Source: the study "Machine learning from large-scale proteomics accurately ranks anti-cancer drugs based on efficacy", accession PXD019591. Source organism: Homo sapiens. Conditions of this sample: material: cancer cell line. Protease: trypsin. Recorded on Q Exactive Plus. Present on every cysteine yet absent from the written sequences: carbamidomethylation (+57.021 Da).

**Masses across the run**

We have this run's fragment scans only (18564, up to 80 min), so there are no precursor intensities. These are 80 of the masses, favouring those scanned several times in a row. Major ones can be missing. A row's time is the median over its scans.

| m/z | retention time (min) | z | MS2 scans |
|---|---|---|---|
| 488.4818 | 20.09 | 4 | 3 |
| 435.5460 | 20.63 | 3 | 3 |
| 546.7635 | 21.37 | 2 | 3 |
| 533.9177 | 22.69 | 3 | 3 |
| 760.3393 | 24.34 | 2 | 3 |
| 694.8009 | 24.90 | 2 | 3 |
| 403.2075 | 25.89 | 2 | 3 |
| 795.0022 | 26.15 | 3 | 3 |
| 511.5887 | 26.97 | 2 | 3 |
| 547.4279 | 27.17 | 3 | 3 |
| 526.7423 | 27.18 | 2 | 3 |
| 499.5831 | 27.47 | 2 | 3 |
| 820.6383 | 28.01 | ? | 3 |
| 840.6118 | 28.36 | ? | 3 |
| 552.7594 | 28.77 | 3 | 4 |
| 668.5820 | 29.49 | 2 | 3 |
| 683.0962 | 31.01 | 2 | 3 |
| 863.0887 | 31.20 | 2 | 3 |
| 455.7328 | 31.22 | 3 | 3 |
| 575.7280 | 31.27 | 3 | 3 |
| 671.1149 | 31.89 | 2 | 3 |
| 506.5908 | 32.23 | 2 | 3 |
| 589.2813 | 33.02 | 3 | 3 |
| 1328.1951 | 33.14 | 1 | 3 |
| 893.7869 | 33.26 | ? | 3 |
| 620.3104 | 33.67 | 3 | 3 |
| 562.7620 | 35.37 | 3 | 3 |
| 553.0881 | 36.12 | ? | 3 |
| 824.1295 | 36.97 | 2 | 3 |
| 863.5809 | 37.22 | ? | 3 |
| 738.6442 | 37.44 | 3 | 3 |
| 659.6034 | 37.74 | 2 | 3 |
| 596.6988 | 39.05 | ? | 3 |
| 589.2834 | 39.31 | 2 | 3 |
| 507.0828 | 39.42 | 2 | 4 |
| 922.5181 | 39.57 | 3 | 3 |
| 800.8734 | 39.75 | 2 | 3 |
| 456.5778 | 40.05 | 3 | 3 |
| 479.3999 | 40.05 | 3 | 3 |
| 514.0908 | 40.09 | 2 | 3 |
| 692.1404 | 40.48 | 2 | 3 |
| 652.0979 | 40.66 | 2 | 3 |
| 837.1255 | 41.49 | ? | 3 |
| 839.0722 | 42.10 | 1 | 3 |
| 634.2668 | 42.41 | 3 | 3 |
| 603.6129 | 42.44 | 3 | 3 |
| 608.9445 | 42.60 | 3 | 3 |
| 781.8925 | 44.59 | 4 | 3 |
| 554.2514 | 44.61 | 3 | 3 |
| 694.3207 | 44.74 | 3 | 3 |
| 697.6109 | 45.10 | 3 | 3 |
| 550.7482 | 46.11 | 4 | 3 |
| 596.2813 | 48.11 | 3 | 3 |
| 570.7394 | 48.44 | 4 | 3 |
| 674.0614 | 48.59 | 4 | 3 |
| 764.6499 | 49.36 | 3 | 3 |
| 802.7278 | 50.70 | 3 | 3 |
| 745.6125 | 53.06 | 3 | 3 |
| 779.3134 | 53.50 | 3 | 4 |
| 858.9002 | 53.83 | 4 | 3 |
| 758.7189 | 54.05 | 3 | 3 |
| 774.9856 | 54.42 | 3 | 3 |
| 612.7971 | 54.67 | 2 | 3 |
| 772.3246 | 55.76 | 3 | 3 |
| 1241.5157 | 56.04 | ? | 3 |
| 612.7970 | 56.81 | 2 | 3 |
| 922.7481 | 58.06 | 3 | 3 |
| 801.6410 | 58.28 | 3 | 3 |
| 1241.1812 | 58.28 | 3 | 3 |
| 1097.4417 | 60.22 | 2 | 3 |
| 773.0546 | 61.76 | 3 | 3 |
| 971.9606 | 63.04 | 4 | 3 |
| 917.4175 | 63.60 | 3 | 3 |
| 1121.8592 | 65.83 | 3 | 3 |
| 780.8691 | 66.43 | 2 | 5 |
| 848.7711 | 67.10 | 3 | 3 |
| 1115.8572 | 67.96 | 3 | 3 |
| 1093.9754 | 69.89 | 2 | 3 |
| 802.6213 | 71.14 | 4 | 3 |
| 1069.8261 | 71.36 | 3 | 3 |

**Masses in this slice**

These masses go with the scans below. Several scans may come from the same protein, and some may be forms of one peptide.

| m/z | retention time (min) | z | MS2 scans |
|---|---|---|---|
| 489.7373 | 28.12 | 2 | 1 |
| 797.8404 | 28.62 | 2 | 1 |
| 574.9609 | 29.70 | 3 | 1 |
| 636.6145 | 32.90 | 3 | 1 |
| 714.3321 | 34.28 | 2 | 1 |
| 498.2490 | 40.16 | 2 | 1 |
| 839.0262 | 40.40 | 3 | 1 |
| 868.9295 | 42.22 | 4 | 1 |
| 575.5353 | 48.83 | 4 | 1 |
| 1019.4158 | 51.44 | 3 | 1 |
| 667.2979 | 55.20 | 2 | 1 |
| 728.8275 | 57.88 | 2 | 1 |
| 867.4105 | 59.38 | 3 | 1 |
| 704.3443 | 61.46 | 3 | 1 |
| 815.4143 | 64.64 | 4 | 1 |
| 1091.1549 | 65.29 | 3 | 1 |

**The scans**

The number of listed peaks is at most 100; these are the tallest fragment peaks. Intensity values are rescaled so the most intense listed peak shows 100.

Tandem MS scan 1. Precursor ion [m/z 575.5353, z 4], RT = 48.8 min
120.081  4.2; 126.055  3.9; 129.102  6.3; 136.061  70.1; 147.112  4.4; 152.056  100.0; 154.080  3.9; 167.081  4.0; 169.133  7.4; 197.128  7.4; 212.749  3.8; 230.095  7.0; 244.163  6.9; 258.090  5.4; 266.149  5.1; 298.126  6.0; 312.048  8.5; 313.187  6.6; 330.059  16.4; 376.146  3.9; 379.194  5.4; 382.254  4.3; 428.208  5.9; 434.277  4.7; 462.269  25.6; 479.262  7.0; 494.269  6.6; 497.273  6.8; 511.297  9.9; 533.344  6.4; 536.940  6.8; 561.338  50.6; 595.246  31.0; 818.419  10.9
Ion assignments: 147.112 is y1 +K, 244.163 is y2 +P, 595.246 is y5 +PSS[Phospho], 298.126 is y5++, 197.128 is b2 +VP, 462.269 is b5 +PAP, 561.338 is b6 +V, 818.419 is b8 +PC, 129.102 is y1-H2O, 313.187 is y3-H3PO4, 497.273 is y5-H3PO4, 169.133 is a2, 434.277 is a5, 533.344 is a6, 266.149 is int PPA, 379.194 is int PPPS
Possible sequences:
1. VPPAPVPCPPPSPGPSAVPSS[Phospho]PK 0.85

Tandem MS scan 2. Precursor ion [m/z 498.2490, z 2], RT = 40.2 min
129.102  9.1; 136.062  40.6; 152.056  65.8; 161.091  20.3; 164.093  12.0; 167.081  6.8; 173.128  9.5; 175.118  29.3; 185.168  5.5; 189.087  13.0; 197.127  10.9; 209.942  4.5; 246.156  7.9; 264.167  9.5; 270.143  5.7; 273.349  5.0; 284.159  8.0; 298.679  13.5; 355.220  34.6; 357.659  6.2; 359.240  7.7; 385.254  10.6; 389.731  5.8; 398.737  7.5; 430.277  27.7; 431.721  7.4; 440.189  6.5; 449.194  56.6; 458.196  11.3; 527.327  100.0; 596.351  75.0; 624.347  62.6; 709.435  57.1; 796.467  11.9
Ion assignments: 175.118 is y1 +R, 246.156 is y2 +A, 359.240 is y3 +L, 430.277 is y4 +A, 527.327 is y5 +P, 264.167 is y5++, 189.087 is b2 +TS, 596.351 is y6-H3PO4, 298.679 is y6-H3PO4++, 709.435 is y7-H3PO4, 355.220 is y7-H3PO4++, 796.467 is y8-H3PO4, 398.737 is y8-H3PO4++, 284.159 is b3-H2O, 161.091 is a2
Possible sequences:
1. TSIS[Phospho]PALAR 0.99

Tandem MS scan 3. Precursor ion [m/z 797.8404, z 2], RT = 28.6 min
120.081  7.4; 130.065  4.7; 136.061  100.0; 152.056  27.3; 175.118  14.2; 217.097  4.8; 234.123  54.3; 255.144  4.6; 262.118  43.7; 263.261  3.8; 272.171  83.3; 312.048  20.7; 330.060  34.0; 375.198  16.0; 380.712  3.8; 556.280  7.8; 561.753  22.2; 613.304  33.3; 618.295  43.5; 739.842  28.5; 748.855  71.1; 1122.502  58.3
Ion assignments: 175.118 is y1 +R, 272.171 is y2 +P, 262.118 is b2 +NF, 375.198 is b3 +I, 255.144 is y2-NH3, 556.280 is y5-H3PO4, 613.304 is y6-H3PO4, 1122.502 is y11-H3PO4, 561.753 is y11-H3PO4++, 618.295 is y12-H3PO4++, 234.123 is a2, 748.855 is precursor-H3PO4++, 120.081 is Imm-F
Possible sequences:
1. NFIGNSNHGSQS[Phospho]PR 0.80
2. NFIGNSNHGS[Phospho]QSPR 0.05

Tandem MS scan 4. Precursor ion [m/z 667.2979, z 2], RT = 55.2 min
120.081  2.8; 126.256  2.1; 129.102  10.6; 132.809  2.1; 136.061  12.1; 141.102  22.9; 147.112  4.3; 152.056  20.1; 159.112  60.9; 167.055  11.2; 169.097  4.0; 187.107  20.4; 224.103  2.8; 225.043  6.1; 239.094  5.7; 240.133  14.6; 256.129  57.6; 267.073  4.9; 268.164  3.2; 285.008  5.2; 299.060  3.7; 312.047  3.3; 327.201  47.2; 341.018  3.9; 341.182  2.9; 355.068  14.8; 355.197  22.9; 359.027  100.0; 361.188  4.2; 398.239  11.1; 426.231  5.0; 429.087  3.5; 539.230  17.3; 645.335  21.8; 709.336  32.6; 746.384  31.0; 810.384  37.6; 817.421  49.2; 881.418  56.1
Ion assignments: 147.112 is y1 +K, 539.230 is y4 +NM[Oxidation]M, 709.336 is y6 +GL, 810.384 is y7 +T, 881.418 is y8 +A, 187.107 is b2 +SV, 129.102 is y1-H2O, 361.188 is y3-CH4SO, 645.335 is y6-CH4SO, 746.384 is y7-CH4SO, 817.421 is y8-CH4SO, 169.097 is b2-H2O, 256.129 is b3-H3PO4, 355.197 is b4-H3PO4, 426.231 is b5-H3PO4, 159.112 is a2, 267.073 is int VS[Phospho]
Possible sequences:
1. SVS[Phospho]VATGLNM[Oxidation]MK 0.35
2. S[Phospho]VSVATGLNM[Oxidation]MK 0.35
3. SVS[Phospho]VATGLNMM[Oxidation]K 0.30

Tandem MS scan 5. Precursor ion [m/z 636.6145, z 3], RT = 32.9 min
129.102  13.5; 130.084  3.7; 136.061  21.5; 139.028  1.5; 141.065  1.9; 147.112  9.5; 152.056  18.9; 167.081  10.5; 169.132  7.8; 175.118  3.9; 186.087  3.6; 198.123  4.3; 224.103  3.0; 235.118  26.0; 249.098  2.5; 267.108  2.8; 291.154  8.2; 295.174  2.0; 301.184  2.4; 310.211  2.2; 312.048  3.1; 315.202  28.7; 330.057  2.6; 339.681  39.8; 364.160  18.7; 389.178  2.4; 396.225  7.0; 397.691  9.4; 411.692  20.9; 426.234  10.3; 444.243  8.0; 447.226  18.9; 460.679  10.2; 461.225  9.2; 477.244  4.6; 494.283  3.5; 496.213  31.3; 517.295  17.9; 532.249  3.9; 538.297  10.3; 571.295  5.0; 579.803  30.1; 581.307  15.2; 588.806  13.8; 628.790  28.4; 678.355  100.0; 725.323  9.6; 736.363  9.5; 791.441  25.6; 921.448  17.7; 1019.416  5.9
Ion assignments: 147.112 is y1 +K, 315.202 is y3 +PA, 444.243 is y4 +E, 581.307 is y5 +H, 291.154 is y5++, 678.355 is y6 +P, 339.681 is y6++, 791.441 is y7 +L, 396.225 is y7++, 494.283 is y9++ +PV, 186.087 is b2 +AN, 129.102 is y1-H2O, 130.084 is y1-NH3, 426.234 is y4-H2O, 460.679 is b9-H3PO4++, 1019.416 is b10-H3PO4, 235.118 is int PH, 249.098 is int HE-H2O, 267.108 is int HE, 310.211 is int PVL, 364.160 is int PHE, 477.244 is int LPHE, 532.249 is int PHEPA
Possible sequences:
1. ANS[Phospho]KSEGS[Phospho]PVLPHEPAK 0.45
2. ANSKS[Phospho]EGS[Phospho]PVLPHEPAK 0.45
3. ANS[Phospho]KS[Phospho]EGSPVLPHEPAK 0.10

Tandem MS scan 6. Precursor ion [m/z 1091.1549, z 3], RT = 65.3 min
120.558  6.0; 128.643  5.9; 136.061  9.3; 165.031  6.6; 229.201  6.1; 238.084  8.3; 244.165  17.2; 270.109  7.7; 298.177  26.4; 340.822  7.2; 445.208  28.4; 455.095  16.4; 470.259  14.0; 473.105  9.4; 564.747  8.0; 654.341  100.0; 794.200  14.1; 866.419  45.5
Ion assignments: 244.165 is y2 +PK, 470.259 is y4 +PE, 654.341 is y6 +PS, 866.419 is y8 +PD, 298.177 is b3 +[Acetyl]-AAL, 445.208 is b4 +M[Oxidation], 270.109 is int PGD
Possible sequences:
1. [Acetyl]-AALM[Oxidation]TPGTGAPPAPGDFSGEGS[Phospho]QGLPDPSPEPK 0.20
2. [Acetyl]-AALM[Oxidation]T[Phospho]PGTGAPPAPGDFSGEGSQGLPDPSPEPK 0.20
3. [Acetyl]-AALM[Oxidation]TPGTGAPPAPGDFS[Phospho]GEGSQGLPDPSPEPK 0.15
4. [Acetyl]-AALM[Oxidation]TPGT[Phospho]GAPPAPGDFSGEGSQGLPDPSPEPK 0.05

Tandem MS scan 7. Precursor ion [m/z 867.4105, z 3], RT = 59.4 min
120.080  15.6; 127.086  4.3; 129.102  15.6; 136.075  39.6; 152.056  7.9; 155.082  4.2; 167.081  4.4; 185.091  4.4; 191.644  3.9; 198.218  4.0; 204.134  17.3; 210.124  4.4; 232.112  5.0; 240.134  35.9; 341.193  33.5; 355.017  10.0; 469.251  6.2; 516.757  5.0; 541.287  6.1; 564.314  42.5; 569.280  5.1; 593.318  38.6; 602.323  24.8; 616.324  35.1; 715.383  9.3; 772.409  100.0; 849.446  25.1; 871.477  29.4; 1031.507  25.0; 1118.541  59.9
Ion assignments: 204.134 is y2 +GK, 341.193 is y3 +H, 469.251 is y4 +Q, 616.324 is y5 +F, 715.383 is y6 +V, 772.409 is y7 +G, 871.477 is y8 +V, 1031.507 is y9 +C, 1118.541 is y10 +S, 129.102 is y1-H2O, 240.134 is b2-H3PO4, 564.314 is b6-H3PO4, 849.446 is b9-H3PO4, 127.086 is int GP-CO, 155.082 is int GP, 120.080 is Imm-F, 136.075 is Imm-Y
Possible sequences:
1. [Acetyl]-S[Phospho]KGPAVGIDLGTTYSCVGVFQHGK 0.85
2. [Acetyl]-SKGPAVGIDLGT[Phospho]TYSCVGVFQHGK 0.10

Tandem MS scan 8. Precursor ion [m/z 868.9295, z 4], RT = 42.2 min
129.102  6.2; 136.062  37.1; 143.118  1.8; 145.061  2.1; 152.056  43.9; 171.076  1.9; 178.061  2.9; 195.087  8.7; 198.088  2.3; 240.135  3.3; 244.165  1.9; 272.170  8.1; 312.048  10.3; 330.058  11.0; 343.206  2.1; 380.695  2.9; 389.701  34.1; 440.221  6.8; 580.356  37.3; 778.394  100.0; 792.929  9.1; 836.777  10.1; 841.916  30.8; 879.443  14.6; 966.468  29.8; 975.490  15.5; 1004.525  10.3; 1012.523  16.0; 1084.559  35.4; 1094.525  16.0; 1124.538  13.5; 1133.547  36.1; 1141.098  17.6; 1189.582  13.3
Ion assignments: 272.170 is y2 +PR, 343.206 is y3 +A, 778.394 is y8, 389.701 is y8++, 879.443 is y9 +T, 440.221 is y9++, 966.468 is y10 +S, 1094.525 is y11 +Q, 841.916 is b14++, 975.490 is b17++ +PGL, 1133.547 is b21++, 380.695 is y8-H2O++, 1189.582 is y12-H2O, 580.356 is b5-H3PO4, 792.929 is b14-H3PO4++, 1012.523 is b19-H3PO4++, 1084.559 is b21-H3PO4++, 1124.538 is b21-H2O++, 1141.098 is b22-H3PO4++, 145.061 is int SG, 195.087 is int GH
Possible sequences:
1. LLRQS[Phospho]PPLPGREEEPGLGDSGIQSTPGSGHAPR 0.90

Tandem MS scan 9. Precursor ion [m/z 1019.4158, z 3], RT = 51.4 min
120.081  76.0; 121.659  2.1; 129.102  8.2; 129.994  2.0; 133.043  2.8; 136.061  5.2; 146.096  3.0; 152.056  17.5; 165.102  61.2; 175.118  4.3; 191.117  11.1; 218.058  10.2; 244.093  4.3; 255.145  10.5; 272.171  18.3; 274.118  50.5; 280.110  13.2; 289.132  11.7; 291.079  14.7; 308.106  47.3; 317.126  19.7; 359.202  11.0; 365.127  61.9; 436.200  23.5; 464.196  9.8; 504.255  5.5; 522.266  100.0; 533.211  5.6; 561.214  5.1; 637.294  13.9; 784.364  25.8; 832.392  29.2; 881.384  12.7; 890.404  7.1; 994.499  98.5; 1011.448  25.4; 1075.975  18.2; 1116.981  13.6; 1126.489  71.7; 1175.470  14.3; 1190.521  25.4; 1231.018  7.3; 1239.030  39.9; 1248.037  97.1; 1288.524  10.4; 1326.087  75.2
Ion assignments: 175.118 is y1 +R, 272.171 is y2 +P, 359.202 is y3 +S, 522.266 is y4 +Y, 637.294 is y5 +D, 784.364 is y6 +F, 994.499 is y8 +PI, 881.384 is y14++, 1175.470 is y19++, 308.106 is b2 +FC, 365.127 is b3 +G, 464.196 is b4 +V, 255.145 is y2-NH3, 504.255 is y4-H2O, 832.392 is y14-H3PO4++, 1011.448 is y17-H3PO4++, 1075.975 is y18-H3PO4++, 1126.489 is y19-H3PO4++, 1248.037 is y21-H3PO4++, 1288.524 is y21-NH3++, 1326.087 is y23-H3PO4++, 561.214 is b5-NH3, 280.110 is a2, 436.200 is a4, 218.058 is int CG, 244.093 is int NE, 317.126 is int CGV, 120.081 is Imm-F, 133.043 is Imm-C(cam)
Possible sequences:
1. FCGVNETENEDNTNRDS[Phospho]PIFDYSPR 0.85
2. FCGVNETENEDNT[Phospho]NRDSPIFDYSPR 0.10

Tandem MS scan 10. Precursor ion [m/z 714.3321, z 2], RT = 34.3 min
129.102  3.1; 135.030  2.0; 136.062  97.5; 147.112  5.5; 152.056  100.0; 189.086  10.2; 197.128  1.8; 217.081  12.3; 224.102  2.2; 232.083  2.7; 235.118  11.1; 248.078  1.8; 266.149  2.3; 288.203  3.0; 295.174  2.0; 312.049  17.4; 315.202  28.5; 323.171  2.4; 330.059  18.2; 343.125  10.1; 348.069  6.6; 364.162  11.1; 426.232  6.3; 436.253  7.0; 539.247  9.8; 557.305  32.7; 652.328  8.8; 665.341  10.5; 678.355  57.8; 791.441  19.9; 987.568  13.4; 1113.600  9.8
Ion assignments: 147.112 is y1 +K, 315.202 is y3 +PA, 678.355 is y6 +PHE, 791.441 is y7 +L, 987.568 is y9 +PV, 217.081 is b2 +SE, 129.102 is y1-H2O, 426.232 is y4-H2O, 1113.600 is y11-H3PO4, 557.305 is y11-H3PO4++, 343.125 is b4-H3PO4, 539.247 is b6-H3PO4, 652.328 is b7-H3PO4, 189.086 is a2, 665.341 is precursor-H3PO4++, 197.128 is int PV, 235.118 is int PH, 364.162 is int PHE
Possible sequences:
1. SEGS[Phospho]PVLPHEPAK 0.99

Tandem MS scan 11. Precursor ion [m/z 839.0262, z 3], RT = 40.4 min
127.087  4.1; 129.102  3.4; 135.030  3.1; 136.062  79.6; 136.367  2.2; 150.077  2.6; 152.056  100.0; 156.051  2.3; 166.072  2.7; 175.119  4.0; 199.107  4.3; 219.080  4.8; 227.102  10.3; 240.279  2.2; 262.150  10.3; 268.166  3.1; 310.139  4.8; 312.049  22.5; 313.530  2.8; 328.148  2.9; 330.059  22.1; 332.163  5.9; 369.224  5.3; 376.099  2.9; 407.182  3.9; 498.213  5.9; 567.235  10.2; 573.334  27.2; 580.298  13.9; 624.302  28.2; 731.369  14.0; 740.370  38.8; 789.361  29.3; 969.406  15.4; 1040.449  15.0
Ion assignments: 175.119 is y1 +R, 262.150 is y2 +S, 573.334 is y5 +PTL, 498.213 is b5, 407.182 is b8++ +SID, 567.235 is b6-H2O, 969.406 is b10-H2O, 1040.449 is b11-H2O
Possible sequences:
1. HTGMASIDSSAPETTSDSS[Phospho]PTLSR 0.30
2. HTGMASIDSSAPETTSDS[Phospho]SPTLSR 0.10
3. HTGMASIDSSAPETTS[Phospho]DSSPTLSR 0.10

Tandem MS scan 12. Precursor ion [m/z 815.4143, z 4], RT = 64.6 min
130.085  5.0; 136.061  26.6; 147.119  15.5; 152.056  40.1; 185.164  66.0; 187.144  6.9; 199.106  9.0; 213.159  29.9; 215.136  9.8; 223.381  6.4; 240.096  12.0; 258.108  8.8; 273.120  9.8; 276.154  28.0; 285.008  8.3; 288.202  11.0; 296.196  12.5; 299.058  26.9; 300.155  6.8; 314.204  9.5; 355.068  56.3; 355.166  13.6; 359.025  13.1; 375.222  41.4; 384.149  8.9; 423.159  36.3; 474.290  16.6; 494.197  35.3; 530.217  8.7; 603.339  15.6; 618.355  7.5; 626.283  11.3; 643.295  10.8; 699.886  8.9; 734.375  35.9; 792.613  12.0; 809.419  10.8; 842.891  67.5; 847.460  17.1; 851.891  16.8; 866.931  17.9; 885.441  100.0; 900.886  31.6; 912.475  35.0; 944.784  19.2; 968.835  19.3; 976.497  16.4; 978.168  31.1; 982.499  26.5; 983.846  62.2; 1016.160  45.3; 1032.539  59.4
Ion assignments: 288.202 is y2 +IR, 885.441 is y7, 944.784 is y23+++, 1016.160 is y25+++ +TL, 213.159 is b2 +VL, 314.204 is b3 +T, 976.497 is b8, 643.295 is y5-NH3, 296.196 is b3-H2O, 185.164 is a2, 300.155 is int PTT
Possible sequences:
1. VLTLS[Phospho]ERPLDFLDLERPPTTPQNEEIR 0.30
2. VLTLSERPLDFLDLERPPTT[Phospho]PQNEEIR 0.20
3. VLT[Phospho]LSERPLDFLDLERPPTTPQNEEIR 0.05

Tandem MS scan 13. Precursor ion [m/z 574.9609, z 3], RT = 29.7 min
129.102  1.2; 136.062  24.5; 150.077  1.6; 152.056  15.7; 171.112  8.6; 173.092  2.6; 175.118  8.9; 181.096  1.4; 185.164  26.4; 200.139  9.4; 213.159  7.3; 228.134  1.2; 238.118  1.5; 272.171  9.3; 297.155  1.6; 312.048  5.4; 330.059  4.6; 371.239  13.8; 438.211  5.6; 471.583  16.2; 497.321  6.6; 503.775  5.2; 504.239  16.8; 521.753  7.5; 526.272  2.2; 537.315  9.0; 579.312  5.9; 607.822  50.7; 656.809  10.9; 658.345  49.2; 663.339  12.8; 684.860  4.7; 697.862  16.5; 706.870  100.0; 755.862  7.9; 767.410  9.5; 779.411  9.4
Ion assignments: 175.118 is y1 +R, 371.239 is y3 +PV, 656.809 is y11++, 755.862 is y13++ +PT, 504.239 is y13+++, 213.159 is b2 +LV, 537.315 is y5-H3PO4, 579.312 is y10-H3PO4++, 607.822 is y11-H3PO4++, 658.345 is y12-H3PO4++, 706.870 is y13-H3PO4++, 185.164 is a2
Possible sequences:
1. LVPTGPTHREPS[Phospho]PVR 0.98

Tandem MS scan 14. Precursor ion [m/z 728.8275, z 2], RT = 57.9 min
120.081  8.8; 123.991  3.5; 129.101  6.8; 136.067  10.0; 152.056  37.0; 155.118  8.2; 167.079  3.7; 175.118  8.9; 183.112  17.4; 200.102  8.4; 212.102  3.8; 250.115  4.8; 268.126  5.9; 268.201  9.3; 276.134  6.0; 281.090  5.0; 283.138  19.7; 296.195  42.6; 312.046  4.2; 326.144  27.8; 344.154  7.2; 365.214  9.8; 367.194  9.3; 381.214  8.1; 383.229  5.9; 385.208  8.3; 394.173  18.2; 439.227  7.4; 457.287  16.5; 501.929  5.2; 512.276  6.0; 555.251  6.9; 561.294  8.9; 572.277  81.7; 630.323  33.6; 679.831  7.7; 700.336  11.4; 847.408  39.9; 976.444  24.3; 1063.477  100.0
Ion assignments: 175.118 is y1 +R, 572.277 is y5, 700.336 is y6 +Q, 847.408 is y7 +F, 976.444 is y8 +E, 1063.477 is y9 +S, 281.090 is b2 +S[Phospho]L, 394.173 is b3 +L, 555.251 is y5-NH3, 183.112 is b2-H3PO4, 296.195 is b3-H3PO4, 383.229 is b4-H3PO4, 679.831 is precursor-H3PO4++, 276.134 is int FQ, 283.138 is int QPG, 120.081 is Imm-F
Possible sequences:
1. S[Phospho]LLSEFQPGNER 0.99

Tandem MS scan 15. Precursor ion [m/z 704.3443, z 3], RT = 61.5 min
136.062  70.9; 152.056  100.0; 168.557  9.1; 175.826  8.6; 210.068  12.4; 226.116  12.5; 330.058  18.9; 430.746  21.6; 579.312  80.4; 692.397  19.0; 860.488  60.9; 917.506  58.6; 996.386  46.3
Ion assignments: 579.312 is y5, 692.397 is y6 +L, 860.488 is y8 +PA, 430.746 is y8++, 917.506 is y9 +G, 996.386 is b9, 226.116 is int GPA
Possible sequences:
1. S[Phospho]HSTGFIEGVVGPALPSTFK 0.60
2. SHS[Phospho]TGFIEGVVGPALPSTFK 0.20
3. SHST[Phospho]GFIEGVVGPALPSTFK 0.10

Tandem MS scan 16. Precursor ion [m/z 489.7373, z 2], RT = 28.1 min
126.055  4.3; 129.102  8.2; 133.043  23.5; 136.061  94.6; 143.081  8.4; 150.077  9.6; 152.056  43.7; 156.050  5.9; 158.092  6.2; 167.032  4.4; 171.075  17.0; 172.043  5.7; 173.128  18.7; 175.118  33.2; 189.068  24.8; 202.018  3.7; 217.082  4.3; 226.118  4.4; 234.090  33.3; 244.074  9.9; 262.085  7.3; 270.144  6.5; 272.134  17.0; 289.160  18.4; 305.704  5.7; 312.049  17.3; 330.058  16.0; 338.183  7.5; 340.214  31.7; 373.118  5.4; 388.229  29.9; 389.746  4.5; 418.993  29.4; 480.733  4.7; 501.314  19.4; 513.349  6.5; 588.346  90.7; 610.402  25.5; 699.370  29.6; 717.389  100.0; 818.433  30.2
Ion assignments: 175.118 is y1 +R, 717.389 is y6, 818.433 is y7 +T, 262.085 is b2 +CT, 158.092 is y1-NH3, 272.134 is y2-H2O, 699.370 is y6-H2O, 244.074 is b2-H2O, 133.043 is a1, 234.090 is a2, 480.733 is precursor-H2O++
Possible sequences:
1. CTGEKLDR 0.40
2. CTEGKLDR 0.10

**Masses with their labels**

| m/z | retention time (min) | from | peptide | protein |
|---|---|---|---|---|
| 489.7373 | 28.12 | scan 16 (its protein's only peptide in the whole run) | CTGEKLDR (only a guess) | CIR1, if the peptide is right (rests on one peptide) |
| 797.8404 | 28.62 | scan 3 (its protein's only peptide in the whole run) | NFIGNSNHGSQS[Phospho]PR (site uncertain) | MECOM (rests on one peptide) |
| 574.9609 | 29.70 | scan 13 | LVPTGPTHREPS[Phospho]PVR | ZDHHC5 |
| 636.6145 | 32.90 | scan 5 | ANS[Phospho]KSEGS[Phospho]PVLPHEPAK (site uncertain) | TNIK |
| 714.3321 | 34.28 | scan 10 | SEGS[Phospho]PVLPHEPAK | TNIK |
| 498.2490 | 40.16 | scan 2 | TSIS[Phospho]PALAR | TNIK |
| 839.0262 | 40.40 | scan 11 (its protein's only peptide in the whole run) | HTGMASIDSSAPETTSDSS[Phospho]PTLSR (only a guess) | ZSWIM8, if the peptide is right (rests on one peptide) |
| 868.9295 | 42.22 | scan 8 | LLRQS[Phospho]PPLPGREEEPGLGDSGIQSTPGSGHAPR | ZDHHC5 |
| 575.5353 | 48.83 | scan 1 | VPPAPVPCPPPSPGPSAVPSS[Phospho]PK | BAG3 |
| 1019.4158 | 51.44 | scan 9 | FCGVNETENEDNTNRDS[Phospho]PIFDYSPR (site uncertain) | DST |
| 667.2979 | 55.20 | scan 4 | SVS[Phospho]VATGLNM[Oxidation]MK (site uncertain) | BAIAP2L1 |
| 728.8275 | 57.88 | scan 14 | S[Phospho]LLSEFQPGNER | NCOR2 |
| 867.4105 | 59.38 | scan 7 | [Acetyl]-S[Phospho]KGPAVGIDLGTTYSCVGVFQHGK (site uncertain) | HSPA8 |
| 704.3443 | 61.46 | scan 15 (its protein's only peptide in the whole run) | S[Phospho]HSTGFIEGVVGPALPSTFK (site uncertain) | NUAK1 (rests on one peptide) |
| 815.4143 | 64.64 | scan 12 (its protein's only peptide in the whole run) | VLTLS[Phospho]ERPLDFLDLERPPTTPQNEEIR (only a guess) | MFF (or a close relative), if the peptide is right (rests on one peptide) |
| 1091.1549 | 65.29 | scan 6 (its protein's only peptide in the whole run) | [Acetyl]-AALM[Oxidation]TPGTGAPPAPGDFSGEGS[Phospho]QGLPDPSPEPK (only a guess) | TYMP, if the peptide is right (rests on one peptide) |

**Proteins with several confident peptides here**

- Scans 2, 5 and 10: 3 peptides of TRAF2 and NCK-interacting protein kinase (TNIK, Q9UKE5). These scans cover residues 677-685 and 762-778 of its 1360 residues.
- Scans 8 and 13: 2 peptides of Palmitoyltransferase ZDHHC5 (ZDHHC5, Q9C0B5). These scans cover residues 518-532 and 550-582 of its 715 residues.